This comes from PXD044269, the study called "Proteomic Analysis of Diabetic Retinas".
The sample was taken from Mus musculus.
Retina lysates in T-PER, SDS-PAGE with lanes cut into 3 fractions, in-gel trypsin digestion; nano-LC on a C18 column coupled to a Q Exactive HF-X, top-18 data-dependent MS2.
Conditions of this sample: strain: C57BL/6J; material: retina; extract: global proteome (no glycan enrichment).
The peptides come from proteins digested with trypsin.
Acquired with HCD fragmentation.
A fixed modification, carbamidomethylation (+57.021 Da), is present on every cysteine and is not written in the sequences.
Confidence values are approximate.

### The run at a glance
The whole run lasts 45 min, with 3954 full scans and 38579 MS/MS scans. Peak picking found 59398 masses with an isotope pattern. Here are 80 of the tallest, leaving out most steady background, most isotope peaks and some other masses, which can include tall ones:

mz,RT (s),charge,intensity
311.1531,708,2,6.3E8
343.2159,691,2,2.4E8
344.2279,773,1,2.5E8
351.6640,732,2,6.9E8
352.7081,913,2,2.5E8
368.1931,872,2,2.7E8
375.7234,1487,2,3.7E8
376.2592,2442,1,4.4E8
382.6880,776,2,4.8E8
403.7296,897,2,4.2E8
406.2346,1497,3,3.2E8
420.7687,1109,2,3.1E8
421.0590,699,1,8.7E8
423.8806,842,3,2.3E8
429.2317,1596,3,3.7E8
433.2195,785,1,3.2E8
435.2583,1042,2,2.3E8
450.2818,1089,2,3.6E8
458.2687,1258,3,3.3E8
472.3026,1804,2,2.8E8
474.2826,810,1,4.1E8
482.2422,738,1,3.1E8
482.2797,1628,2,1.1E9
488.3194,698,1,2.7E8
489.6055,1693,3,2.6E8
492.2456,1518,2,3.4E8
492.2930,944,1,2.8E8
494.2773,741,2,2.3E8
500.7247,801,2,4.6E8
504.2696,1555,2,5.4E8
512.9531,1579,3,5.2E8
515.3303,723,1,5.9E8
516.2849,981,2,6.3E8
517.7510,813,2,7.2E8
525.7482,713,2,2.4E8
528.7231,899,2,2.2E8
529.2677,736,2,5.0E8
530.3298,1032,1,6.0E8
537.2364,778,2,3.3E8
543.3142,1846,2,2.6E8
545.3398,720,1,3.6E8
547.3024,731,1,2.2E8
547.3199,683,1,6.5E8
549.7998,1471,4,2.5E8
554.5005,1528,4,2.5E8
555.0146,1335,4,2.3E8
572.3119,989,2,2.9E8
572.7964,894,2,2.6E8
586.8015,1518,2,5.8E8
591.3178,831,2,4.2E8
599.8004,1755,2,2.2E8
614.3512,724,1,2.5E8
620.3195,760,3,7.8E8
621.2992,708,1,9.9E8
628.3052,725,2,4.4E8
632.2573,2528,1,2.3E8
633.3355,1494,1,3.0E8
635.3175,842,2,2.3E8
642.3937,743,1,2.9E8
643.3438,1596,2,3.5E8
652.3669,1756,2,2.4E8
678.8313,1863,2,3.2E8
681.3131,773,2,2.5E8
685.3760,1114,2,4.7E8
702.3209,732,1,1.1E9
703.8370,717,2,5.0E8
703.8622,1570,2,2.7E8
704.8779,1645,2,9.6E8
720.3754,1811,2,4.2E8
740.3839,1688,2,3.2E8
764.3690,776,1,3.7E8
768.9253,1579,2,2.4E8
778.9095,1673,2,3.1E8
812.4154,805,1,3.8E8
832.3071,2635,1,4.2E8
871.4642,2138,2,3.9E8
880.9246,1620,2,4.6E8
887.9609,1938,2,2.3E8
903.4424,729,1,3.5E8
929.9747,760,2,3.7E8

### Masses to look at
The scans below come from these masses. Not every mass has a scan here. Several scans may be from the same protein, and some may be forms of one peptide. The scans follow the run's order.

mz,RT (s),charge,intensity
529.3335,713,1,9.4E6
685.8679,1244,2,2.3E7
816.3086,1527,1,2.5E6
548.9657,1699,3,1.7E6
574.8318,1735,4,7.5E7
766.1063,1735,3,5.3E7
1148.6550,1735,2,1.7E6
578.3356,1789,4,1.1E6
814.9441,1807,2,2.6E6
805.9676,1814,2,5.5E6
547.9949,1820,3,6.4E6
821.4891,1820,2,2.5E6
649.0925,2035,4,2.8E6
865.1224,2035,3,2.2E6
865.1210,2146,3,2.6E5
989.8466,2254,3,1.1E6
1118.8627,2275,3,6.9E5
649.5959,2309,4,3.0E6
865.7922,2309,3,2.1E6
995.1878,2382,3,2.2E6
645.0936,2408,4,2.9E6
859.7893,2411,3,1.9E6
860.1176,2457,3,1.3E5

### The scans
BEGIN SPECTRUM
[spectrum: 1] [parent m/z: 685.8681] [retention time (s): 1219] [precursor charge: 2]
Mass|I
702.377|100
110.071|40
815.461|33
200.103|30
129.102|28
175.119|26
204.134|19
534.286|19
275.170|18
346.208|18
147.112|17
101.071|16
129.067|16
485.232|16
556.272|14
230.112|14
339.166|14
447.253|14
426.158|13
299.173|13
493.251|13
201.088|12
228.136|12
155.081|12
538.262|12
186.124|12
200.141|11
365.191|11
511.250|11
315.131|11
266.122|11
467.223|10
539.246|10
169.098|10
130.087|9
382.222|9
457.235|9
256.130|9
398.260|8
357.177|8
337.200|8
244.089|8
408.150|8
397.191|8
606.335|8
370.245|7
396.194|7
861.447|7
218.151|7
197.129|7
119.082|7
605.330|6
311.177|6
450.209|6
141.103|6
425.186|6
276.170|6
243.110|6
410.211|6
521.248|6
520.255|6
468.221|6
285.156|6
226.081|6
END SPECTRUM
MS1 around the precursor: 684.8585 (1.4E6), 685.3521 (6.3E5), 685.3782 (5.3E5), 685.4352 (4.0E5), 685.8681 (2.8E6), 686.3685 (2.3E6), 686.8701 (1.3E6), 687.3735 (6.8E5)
Shortlist:
1) GAAQ(deam)NIIPASTGAAK 0.70
2) GAAQN(deam)IIPASTGAAK 0.25
Localization is not certain.
What each peak is for the first candidate: y1 at 147.112, y2 at 218.151, y4 at 346.208, y5 at 447.253, y6 at 534.286, y7 at 605.330, y8 at 702.377, y9 at 815.461, b2 at 129.067, b3 at 200.103, b6 at 556.272, y1-H2O at 129.102, y1-NH3 at 130.087, y2-H2O at 200.141, b5-NH3 at 426.158, b6-H2O at 538.262, b6-NH3 at 539.246, a2 at 101.071, int PA-CO at 141.103, int PA at 169.098, int AQ(deam) at 201.088, int NI at 228.136, int TGA at 230.112, int PAS at 256.130, int AQ(deam)N at 315.131, int Q(deam)NI at 357.177, int PASTGA at 485.232

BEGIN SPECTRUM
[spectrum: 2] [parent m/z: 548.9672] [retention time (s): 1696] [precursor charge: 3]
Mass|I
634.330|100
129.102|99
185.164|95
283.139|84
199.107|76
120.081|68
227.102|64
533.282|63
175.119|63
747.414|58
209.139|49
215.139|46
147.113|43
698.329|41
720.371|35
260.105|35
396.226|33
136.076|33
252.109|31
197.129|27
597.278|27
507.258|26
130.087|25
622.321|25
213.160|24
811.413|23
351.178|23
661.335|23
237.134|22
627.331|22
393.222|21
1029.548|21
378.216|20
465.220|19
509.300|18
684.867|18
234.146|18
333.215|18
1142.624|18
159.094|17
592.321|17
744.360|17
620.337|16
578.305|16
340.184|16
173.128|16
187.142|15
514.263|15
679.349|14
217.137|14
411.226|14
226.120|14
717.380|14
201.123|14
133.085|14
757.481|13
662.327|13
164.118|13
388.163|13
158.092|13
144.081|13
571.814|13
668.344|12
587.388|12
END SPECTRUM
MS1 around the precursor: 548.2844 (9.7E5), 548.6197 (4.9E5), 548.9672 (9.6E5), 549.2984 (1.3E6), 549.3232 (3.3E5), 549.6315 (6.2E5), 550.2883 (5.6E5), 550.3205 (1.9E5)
Shortlist:
1) VIPELN(-nh3)GKLTGM(ox)AFR 0.65
What each peak is: y1 at 175.119, y3 at 393.222, y5 at 597.278, y6 at 698.329, y7 at 811.413, y12++ at 668.344, b2 at 213.160, y1-NH3 at 158.092, y5-CH4SO at 533.282, y6-CH4SO at 634.330, y7-CH4SO at 747.414, y10-CH4SO at 1029.548, y11-CH4SO at 1142.624, a2 at 185.164, int N(-nh3)GK at 283.139, int IPE at 340.184, int LN(-nh3)GK at 396.226, int PELN(-nh3)GK at 622.321, imm F at 120.081

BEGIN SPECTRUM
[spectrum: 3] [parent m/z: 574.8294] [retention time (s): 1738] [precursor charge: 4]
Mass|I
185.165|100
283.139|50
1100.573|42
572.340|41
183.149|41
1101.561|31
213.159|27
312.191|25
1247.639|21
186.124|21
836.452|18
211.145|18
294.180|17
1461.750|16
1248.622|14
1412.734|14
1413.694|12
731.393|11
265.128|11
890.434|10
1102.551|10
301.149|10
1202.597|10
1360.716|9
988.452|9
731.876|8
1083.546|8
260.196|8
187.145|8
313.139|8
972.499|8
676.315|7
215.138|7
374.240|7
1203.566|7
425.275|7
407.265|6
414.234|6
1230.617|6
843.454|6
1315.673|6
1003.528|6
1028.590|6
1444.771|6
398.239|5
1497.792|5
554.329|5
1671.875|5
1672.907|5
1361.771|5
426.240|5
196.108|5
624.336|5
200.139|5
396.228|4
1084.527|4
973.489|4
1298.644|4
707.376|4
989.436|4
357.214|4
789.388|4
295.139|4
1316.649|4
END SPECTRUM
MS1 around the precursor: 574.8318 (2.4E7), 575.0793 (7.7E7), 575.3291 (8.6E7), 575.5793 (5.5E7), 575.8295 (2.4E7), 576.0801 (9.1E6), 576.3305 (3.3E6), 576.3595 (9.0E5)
Shortlist:
1) LVINGKPITIFQERDPTNIK 0.99
What each peak is: y2 at 260.196, y3 at 374.240, y5 at 572.340, y7 at 843.454, y8 at 972.499, y9 at 1100.573, y10 at 1247.639, y11 at 1360.716, y12 at 1461.750, y12++ at 731.393, y14 at 1671.875, y14++ at 836.452, b2 at 213.159, y3-NH3 at 357.214, y5-H2O at 554.329, y9-NH3 at 1083.546, y10-NH3 at 1230.617, y12-NH3 at 1444.771, a2 at 185.165, int PI-CO at 183.149, int GK at 186.124, int IT-CO at 187.145, int PI at 211.145, int IT at 215.138, int PIT-H2O at 294.180, int PIT at 312.191, int PITI at 425.275

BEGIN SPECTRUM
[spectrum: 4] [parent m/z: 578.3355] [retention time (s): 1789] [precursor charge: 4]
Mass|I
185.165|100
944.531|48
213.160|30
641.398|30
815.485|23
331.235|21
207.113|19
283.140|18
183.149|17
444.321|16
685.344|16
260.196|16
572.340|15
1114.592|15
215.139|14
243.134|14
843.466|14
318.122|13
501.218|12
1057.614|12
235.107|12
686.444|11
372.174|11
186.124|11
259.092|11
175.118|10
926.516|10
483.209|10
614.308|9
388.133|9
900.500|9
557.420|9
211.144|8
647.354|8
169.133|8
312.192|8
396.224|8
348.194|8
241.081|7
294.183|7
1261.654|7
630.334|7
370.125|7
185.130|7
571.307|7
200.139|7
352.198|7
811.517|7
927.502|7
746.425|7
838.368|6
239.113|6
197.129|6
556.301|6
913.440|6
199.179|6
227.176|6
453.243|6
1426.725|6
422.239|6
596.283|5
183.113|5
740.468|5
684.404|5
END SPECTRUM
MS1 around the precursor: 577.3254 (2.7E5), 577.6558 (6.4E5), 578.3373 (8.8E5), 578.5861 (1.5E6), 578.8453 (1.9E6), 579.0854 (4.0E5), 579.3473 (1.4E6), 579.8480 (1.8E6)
Shortlist:
1) LVINGKPITIFQE(me)RDPTNIK 0.35
What each peak is: y2 at 260.196, y5 at 572.340, y7 at 843.466, y7++ at 422.239, y9 at 1114.592, y10 at 1261.654, b2 at 213.160, y16-NH3++ at 927.502, a2 at 185.165, int PIT-H2O at 294.183, int PIT at 312.192

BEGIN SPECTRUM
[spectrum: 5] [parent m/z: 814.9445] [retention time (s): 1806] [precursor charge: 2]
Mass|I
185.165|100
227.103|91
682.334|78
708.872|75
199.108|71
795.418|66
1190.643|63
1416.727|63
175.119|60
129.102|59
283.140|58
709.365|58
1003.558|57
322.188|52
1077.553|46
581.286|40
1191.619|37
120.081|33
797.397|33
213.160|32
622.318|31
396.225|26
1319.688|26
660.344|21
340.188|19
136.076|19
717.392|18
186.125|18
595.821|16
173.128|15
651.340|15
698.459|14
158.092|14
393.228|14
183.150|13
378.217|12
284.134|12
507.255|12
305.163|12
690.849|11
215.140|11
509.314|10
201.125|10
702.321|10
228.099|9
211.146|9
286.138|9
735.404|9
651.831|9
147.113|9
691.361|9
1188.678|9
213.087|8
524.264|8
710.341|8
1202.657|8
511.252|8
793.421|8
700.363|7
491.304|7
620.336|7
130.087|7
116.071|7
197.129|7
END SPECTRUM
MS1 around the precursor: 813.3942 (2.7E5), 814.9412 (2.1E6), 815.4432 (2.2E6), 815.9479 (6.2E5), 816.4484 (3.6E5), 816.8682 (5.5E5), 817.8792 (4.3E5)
Shortlist:
1) VIPELN(-nh3)GKLTGMAFR 0.75
What each peak is: y1 at 175.119, y2 at 322.188, y3 at 393.228, y4 at 524.264, y5 at 581.286, y6 at 682.334, y7 at 795.418, y10 at 1077.553, y11 at 1190.643, y11++ at 595.821, y12 at 1319.688, y12++ at 660.344, y13 at 1416.727, y13++ at 708.872, b2 at 213.160, y1-NH3 at 158.092, y2-NH3 at 305.163, y12-H2O++ at 651.340, y12-NH3++ at 651.831, y13-NH3++ at 700.363, a2 at 185.165, int IP-CO at 183.150, int GK at 186.125, int LT-H2O at 197.129, int PE-CO at 199.108, int IP at 211.146, int LT at 215.140, int PE at 227.103, int N(-nh3)GK at 283.140, int IPE at 340.188, int LN(-nh3)GK at 396.225, int PELN(-nh3)GK at 622.318, imm F at 120.081

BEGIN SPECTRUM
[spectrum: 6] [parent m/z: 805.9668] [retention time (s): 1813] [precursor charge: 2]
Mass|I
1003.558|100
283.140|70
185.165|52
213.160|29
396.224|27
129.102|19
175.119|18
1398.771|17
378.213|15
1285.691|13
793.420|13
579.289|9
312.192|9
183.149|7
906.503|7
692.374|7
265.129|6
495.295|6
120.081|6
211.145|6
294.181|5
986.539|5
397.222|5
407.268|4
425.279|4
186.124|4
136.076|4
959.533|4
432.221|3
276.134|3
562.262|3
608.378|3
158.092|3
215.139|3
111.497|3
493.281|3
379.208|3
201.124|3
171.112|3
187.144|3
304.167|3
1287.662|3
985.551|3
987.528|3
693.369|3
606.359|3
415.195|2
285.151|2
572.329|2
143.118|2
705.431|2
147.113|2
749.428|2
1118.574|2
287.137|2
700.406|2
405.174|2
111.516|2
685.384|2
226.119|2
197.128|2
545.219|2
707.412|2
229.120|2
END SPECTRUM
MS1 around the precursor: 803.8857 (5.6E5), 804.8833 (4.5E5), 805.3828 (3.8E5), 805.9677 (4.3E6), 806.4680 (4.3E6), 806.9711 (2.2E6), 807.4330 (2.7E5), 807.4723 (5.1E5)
Shortlist:
1) LVIN(-nh3)GKPITIFQER 0.70
What each peak is: y1 at 175.119, y3 at 432.221, y4 at 579.289, y5 at 692.374, y6 at 793.420, y7 at 906.503, y8 at 1003.558, y11 at 1285.691, y12 at 1398.771, y13++ at 749.428, b2 at 213.160, b6 at 608.378, b7 at 705.431, y1-NH3 at 158.092, y2-NH3 at 287.137, y3-NH3 at 415.195, y4-NH3 at 562.262, y8-H2O at 985.551, y8-NH3 at 986.539, y8-H2O++ at 493.281, a2 at 185.165, int PI-CO at 183.149, int GK at 186.124, int IT-CO at 187.144, int IT-H2O at 197.128, int PI at 211.145, int IT at 215.139, int FQ at 276.134, int N(-nh3)GK at 283.140, int PIT-H2O at 294.181, int PIT at 312.192, int IN(-nh3)GK at 396.224, int PITI at 425.279, int PITIFQ at 700.406, imm F at 120.081

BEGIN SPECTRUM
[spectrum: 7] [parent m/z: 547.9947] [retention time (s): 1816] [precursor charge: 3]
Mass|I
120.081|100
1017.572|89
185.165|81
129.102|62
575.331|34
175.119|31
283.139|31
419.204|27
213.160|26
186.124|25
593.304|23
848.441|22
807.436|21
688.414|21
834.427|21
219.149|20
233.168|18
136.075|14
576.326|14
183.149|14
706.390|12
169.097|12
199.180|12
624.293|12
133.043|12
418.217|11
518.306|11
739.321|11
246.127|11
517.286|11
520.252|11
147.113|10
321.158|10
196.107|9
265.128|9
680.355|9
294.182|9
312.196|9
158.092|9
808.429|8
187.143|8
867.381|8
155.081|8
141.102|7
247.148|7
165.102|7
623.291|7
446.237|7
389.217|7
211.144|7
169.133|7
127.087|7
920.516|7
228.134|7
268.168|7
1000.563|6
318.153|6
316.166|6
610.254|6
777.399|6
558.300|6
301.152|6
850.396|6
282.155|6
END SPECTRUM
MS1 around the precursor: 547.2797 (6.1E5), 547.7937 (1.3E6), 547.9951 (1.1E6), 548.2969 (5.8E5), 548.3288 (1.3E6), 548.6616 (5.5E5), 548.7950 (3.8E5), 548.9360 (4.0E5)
Against scan 3, the neutral mass is about 654.33 Da lighter. Shared peaks include that scan's b2. Shifted by that mass: scan 3's y9 to 446.237 (y3 here), y10 to 593.304 (y4 here), y11 to 706.390 (y5 here), y12 to 807.436 (y6 here).
Shortlist:
1) LVINGKPITIFQE(me)R 0.90
What each peak is: y1 at 175.119, y3 at 446.237, y4 at 593.304, y5 at 706.390, y6 at 807.436, y7 at 920.516, y8 at 1017.572, b2 at 213.160, y1-NH3 at 158.092, y2-NH3 at 301.152, a2 at 185.165, int IFQ at 389.217, imm F at 120.081

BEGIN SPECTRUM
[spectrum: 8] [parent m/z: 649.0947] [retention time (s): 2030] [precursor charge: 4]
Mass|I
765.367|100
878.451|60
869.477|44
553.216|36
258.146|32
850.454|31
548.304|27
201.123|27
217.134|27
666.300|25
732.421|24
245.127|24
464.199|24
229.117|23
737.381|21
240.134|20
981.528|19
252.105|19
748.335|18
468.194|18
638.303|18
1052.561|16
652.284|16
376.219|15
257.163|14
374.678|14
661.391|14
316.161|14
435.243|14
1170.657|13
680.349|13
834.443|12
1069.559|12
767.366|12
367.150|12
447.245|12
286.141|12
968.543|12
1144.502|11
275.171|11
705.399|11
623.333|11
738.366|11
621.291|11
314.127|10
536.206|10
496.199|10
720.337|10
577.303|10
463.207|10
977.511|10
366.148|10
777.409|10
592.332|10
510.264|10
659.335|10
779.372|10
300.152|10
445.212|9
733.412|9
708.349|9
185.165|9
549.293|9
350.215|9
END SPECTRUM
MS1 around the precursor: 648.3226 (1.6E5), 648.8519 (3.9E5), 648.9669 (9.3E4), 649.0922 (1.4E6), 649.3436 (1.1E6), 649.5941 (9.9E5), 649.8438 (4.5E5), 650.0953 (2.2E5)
Shortlist:
1) VIHD(-h2o)NFGIVEGLM(ox)TTVHAITATQK 0.85
What each peak is: y2 at 275.171, y3 at 376.219, y5 at 548.304, y6 at 661.391, y7 at 732.421, y8 at 869.477, y8++ at 435.243, y9 at 968.543, y11 at 1170.657, y12++ at 659.335, b3 at 350.215, b6 at 708.349, b7 at 765.367, b8 at 878.451, b9 at 977.511, y2-NH3 at 258.146, y10-NH3 at 1052.561, y11-NH3++ at 577.303, b7-NH3 at 748.335, b7-NH3++ at 374.678, a2 at 185.165, a6 at 680.349, a8 at 850.454, int TV at 201.123, int VE at 229.117, int VEG at 286.141, int EGL at 300.152

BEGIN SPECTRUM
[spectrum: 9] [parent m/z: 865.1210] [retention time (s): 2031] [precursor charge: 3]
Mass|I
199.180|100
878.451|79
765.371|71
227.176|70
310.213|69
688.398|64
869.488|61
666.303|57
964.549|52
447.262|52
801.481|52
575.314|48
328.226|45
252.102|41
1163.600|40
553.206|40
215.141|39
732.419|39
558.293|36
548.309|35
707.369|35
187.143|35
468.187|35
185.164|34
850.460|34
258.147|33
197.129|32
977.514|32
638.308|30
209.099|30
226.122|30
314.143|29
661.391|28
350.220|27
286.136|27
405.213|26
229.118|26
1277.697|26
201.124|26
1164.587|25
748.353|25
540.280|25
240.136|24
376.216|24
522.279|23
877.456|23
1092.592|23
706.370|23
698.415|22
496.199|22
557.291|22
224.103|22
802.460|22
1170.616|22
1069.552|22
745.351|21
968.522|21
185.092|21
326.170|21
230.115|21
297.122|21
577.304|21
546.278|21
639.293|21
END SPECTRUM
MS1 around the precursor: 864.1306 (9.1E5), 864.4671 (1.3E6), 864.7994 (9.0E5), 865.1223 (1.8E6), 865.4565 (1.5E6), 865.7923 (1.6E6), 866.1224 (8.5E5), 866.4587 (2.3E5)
Shortlist:
1) VIHD(-h2o)NFGIVEGLM(ox)TTVHAITATQK 0.35
What each peak is: y3 at 376.216, y4 at 447.262, y5 at 548.309, y6 at 661.391, y7 at 732.419, y8 at 869.488, b3 at 350.220, b7 at 765.371, b8 at 878.451, b9 at 977.514, b11 at 1163.600, y2-NH3 at 258.147, y11-NH3++ at 577.304, y13-NH3++ at 707.369, b7-NH3 at 748.353, a2 at 185.164, a8 at 850.460, int HD(-h2o)NF at 496.199

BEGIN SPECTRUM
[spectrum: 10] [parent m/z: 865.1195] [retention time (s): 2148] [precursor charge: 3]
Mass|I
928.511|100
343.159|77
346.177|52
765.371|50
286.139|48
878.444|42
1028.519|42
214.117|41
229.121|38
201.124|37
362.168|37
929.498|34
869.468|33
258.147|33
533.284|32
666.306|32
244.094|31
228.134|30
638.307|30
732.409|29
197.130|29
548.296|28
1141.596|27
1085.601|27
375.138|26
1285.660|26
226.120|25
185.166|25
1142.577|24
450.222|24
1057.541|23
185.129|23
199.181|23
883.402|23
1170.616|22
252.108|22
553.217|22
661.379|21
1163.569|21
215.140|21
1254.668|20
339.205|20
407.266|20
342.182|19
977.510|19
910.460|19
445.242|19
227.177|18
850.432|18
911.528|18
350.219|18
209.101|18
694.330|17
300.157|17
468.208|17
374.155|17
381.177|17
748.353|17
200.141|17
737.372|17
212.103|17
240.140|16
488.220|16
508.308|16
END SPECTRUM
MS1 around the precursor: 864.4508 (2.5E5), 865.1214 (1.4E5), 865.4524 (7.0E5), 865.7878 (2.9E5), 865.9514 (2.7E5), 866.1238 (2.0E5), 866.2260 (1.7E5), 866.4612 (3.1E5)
Shortlist:
1) VIHD(-h2o)NFGIVEGLM(ox)TTVHAITATQK 0.35
What each peak is: y5 at 548.296, y6 at 661.379, y7 at 732.409, y8 at 869.468, y11 at 1170.616, b3 at 350.219, b7 at 765.371, b8 at 878.444, b9 at 977.510, b11 at 1163.569, y2-NH3 at 258.147, a2 at 185.166

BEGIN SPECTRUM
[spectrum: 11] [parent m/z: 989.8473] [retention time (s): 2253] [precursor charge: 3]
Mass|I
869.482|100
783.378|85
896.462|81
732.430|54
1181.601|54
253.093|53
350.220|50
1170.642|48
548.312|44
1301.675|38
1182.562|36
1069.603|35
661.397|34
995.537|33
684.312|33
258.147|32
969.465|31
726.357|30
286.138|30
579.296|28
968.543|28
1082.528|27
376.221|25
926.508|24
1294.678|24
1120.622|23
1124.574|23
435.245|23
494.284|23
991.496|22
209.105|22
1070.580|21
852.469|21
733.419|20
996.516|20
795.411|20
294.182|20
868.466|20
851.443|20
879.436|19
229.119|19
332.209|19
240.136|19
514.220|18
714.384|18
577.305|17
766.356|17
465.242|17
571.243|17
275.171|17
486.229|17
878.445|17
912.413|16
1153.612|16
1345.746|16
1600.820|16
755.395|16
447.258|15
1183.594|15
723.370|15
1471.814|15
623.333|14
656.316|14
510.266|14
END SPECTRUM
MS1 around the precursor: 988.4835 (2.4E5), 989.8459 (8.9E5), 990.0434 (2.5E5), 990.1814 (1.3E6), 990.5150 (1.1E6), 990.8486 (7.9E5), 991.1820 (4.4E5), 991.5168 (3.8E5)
Shortlist:
1) VIHDNFGIVEGLMTTVHAITATQKTVDG 0.90
What each peak is: b3 at 350.220, b4 at 465.242, b5 at 579.296, b6 at 726.357, b7 at 783.378, b8 at 896.462, b9 at 995.537, b10 at 1124.574, b11 at 1181.601, b12 at 1294.678, b3-H2O at 332.209, b7-NH3 at 766.356, b8-H2O at 878.445, b8-NH3 at 879.436, a8 at 868.466, int VEG at 286.138

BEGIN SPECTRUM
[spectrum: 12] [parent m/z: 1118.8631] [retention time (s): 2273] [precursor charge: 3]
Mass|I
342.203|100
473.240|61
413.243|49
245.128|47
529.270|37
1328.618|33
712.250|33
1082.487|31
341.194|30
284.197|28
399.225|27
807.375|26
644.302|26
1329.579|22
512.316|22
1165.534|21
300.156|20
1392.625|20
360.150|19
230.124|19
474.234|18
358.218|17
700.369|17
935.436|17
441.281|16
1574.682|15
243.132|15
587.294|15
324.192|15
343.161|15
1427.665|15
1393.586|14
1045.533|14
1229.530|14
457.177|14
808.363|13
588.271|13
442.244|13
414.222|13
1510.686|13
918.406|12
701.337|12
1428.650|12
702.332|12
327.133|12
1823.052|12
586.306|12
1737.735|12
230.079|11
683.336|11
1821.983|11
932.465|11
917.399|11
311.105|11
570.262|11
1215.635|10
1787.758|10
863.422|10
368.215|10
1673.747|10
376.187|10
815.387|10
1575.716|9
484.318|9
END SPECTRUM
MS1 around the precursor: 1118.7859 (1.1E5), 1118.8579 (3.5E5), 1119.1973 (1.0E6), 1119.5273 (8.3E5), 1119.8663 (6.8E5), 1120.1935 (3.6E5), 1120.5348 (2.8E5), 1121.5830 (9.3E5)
Shortlist:
1) VEIVAINDPFIDLNYM(ox)VYM(ox)FQYDSTHGK 0.90
What each peak is: y3 at 341.194, y4 at 442.244, y5 at 529.270, y6 at 644.302, y7 at 807.375, y8 at 935.436, y9 at 1082.487, y10 at 1229.530, b3 at 342.203, b5 at 512.316, y8-H2O at 917.399, y8-NH3 at 918.406, y10-CH4SO at 1165.534, y12-CH4SO at 1427.665, b3-H2O at 324.192, a5 at 484.318, int IVA at 284.197, int NDP at 327.133, int IND at 343.161, int FID at 376.187, int EIVA at 413.243, int DPFI at 473.240, int PFIDLN at 700.369

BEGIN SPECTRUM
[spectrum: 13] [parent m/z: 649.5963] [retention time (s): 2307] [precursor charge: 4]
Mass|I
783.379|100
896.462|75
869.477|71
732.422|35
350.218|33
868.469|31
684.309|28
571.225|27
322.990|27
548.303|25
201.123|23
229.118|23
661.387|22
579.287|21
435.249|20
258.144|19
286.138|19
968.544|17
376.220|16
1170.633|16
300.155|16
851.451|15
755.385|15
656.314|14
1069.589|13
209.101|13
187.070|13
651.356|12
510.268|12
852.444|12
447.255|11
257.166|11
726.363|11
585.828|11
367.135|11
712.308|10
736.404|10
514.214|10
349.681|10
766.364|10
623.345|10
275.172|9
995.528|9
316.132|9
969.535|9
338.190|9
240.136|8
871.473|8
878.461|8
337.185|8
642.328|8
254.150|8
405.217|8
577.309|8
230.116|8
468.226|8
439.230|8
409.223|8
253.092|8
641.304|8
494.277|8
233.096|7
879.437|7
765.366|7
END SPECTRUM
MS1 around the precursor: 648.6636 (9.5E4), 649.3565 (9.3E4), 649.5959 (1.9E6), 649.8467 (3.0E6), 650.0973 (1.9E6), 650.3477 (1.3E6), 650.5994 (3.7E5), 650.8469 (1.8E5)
Against scan 11, this peptide measures about 372.16 Da lighter. The peaks in common include that scan's b3, b5, b6, b7, b8 and b9.
Shortlist:
1) VIHDNFGIVEGLMTTVHAITATQK 0.99
What each peak is: y2 at 275.172, y3 at 376.220, y4 at 447.255, y5 at 548.303, y6 at 661.387, y7 at 732.422, y8 at 869.477, y8++ at 435.249, y9 at 968.544, y10 at 1069.589, y11 at 1170.633, y11++ at 585.828, y12++ at 651.356, y14++ at 736.404, b3 at 350.218, b5 at 579.287, b6 at 726.363, b7 at 783.379, b8 at 896.462, b9 at 995.528, y2-NH3 at 258.144, y8-NH3 at 852.444, y11-NH3++ at 577.309, b7-H2O at 765.366, b8-H2O at 878.461, b8-NH3 at 879.437, a7 at 755.385, a8 at 868.469, int EG at 187.070, int TV at 201.123, int HA at 209.101, int VE at 229.118, int MT at 233.096, int HD at 253.092, int VEG at 286.138, int EGL at 300.155, int HDN at 367.135, int TTVH at 439.230

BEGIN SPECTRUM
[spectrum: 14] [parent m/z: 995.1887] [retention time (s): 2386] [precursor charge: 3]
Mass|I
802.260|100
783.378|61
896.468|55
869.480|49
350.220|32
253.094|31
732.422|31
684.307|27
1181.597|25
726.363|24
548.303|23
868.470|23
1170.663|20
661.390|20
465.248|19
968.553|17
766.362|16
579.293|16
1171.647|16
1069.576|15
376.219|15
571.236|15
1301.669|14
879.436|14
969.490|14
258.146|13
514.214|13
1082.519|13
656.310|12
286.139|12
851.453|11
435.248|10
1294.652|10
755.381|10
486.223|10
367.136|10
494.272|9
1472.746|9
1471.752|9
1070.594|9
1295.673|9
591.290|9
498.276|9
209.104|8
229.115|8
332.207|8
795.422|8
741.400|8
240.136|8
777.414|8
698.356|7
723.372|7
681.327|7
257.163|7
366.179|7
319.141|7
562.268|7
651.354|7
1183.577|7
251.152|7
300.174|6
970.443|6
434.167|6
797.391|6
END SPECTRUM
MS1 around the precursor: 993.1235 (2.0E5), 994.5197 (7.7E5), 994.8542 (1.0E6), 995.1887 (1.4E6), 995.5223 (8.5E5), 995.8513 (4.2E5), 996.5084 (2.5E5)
Against scan 11, this peptide measures about 16.02 Da heavier. Shared peaks include scan 11's b3, b4, b5, b6, b7, b8 and b11.
Shortlist:
1) VIHDNFGIVEGLM(ox)TTVHAITATQKTVDG 0.50
What each peak is: b3 at 350.220, b4 at 465.248, b5 at 579.293, b6 at 726.363, b7 at 783.378, b8 at 896.468, b9++ at 498.276, b11 at 1181.597, b11++ at 591.290, y7-NH3++ at 366.179, b3-H2O at 332.207, b5-NH3 at 562.268, b7-NH3 at 766.362, b8-NH3 at 879.436, a8 at 868.470, int VEG at 286.139, int NFG at 319.141, int HDN at 367.136, int DNFG at 434.167

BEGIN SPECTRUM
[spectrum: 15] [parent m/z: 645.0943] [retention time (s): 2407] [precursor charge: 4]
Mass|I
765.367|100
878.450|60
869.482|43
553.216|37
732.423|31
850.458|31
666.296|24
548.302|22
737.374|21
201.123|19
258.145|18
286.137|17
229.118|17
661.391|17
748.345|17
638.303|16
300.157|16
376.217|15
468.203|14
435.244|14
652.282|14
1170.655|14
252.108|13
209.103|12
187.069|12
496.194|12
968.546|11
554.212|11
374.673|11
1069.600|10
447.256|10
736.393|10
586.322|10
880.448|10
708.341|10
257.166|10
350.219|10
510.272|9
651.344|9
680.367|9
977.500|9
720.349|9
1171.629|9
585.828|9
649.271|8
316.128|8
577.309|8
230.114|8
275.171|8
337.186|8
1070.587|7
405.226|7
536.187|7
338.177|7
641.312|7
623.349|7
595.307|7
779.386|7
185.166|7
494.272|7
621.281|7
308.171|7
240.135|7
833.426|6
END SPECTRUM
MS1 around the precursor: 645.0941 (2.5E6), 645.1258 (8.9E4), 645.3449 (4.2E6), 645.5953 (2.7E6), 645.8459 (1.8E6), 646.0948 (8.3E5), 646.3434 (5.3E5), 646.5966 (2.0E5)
Compared with scan 8, this peptide measures about 16.00 Da lighter. Recurring here: scan 8's y3, y5, y6, y7, y8, y8++, y9 and y11. Shifted by that mass, divided by the ion's charge: scan 8's y12++ to 651.344.
Shortlist:
1) VIHD(-h2o)NFGIVEGLMTTVHAITATQK 0.85
What each peak is: y2 at 275.171, y3 at 376.217, y4 at 447.256, y5 at 548.302, y6 at 661.391, y7 at 732.423, y8 at 869.482, y8++ at 435.244, y9 at 968.546, y10 at 1069.600, y11 at 1170.655, y11++ at 585.828, y12++ at 651.344, y14++ at 736.393, y16++ at 850.458, b3 at 350.219, b6 at 708.341, b7 at 765.367, b8 at 878.450, y2-NH3 at 258.145, y11-NH3++ at 577.309, b7-NH3 at 748.345, b7-NH3++ at 374.673, a2 at 185.166, a7 at 737.374, int EG at 187.069, int TV at 201.123, int HA at 209.103, int VE at 229.118, int TQ at 230.114, int VEG at 286.137, int EGL at 300.157, int VHA at 308.171, int HD(-h2o)NF at 496.194

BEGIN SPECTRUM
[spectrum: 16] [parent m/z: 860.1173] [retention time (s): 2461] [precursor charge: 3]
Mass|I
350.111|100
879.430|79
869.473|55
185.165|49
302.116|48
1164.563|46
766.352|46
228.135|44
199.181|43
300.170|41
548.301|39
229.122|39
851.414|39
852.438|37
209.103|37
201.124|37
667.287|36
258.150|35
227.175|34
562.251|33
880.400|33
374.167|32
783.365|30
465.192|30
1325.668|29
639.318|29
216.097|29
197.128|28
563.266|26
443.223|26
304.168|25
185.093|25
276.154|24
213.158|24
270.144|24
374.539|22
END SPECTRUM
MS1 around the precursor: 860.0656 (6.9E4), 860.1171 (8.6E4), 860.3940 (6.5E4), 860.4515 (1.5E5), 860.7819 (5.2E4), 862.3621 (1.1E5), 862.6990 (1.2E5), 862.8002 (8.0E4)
Shortlist:
1) VIHDN(-nh3)FGIVEGLMTTVHAITATQK 0.35
What each peak is: y5 at 548.301, y8 at 869.473, b2 at 213.158, b5 at 562.251, b7 at 766.352, b8 at 879.430, b11 at 1164.563, b12++ at 639.318, y8-NH3 at 852.438, a2 at 185.165

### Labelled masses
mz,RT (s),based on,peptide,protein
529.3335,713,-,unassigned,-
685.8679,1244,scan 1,GAAQ(deam)NIIPASTGAAK (site uncertain),Gapdh
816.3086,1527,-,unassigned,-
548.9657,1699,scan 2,VIPELN(-nh3)GKLTGM(ox)AFR (uncertain),"Gapdh, if the peptide is right"
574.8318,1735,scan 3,LVINGKPITIFQERDPTNIK,Gapdh
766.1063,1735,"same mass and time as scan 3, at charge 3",LVINGKPITIFQERDPTNIK,Gapdh
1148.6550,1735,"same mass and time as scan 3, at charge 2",LVINGKPITIFQERDPTNIK,Gapdh
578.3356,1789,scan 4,LVINGKPITIFQE(me)RDPTNIK (only a guess),"Gapdh, if the peptide is right"
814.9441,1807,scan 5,VIPELN(-nh3)GKLTGMAFR (uncertain),"Gapdh, if the peptide is right"
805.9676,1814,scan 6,LVIN(-nh3)GKPITIFQER (uncertain),"Gapdh, if the peptide is right"
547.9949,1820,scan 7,LVINGKPITIFQE(me)R,Gapdh
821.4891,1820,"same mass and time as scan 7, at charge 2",LVINGKPITIFQE(me)R,Gapdh
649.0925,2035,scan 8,VIHD(-h2o)NFGIVEGLM(ox)TTVHAITATQK,Gapdh
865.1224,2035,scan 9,VIHD(-h2o)NFGIVEGLM(ox)TTVHAITATQK (only a guess),"Gapdh, if the peptide is right"
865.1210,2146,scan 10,VIHD(-h2o)NFGIVEGLM(ox)TTVHAITATQK (only a guess),"Gapdh, if the peptide is right"
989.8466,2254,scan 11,VIHDNFGIVEGLMTTVHAITATQKTVDG,Gapdh
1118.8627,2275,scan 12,VEIVAINDPFIDLNYM(ox)VYM(ox)FQYDSTHGK,Gapdh
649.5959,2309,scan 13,VIHDNFGIVEGLMTTVHAITATQK,Gapdh
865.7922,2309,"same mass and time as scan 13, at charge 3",VIHDNFGIVEGLMTTVHAITATQK,Gapdh
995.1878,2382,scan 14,VIHDNFGIVEGLM(ox)TTVHAITATQKTVDG (uncertain),"Gapdh, if the peptide is right"
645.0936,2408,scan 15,VIHD(-h2o)NFGIVEGLMTTVHAITATQK,Gapdh
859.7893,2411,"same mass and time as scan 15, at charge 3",VIHD(-h2o)NFGIVEGLMTTVHAITATQK,Gapdh
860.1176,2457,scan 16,VIHDN(-nh3)FGIVEGLMTTVHAITATQK (only a guess),"Gapdh, if the peptide is right"

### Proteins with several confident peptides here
- Scans 1, 3, 7, 8, 11, 12, 13 and 15: 6 peptides of Glyceraldehyde-3-phosphate dehydrogenase (Gapdh, P16858). These scans cover residues 26-53, 65-84, 161-188 and 199-213 of its 333 residues. Scans 2, 4, 5, 6, 9, 10, 14 and 16 may belong here too.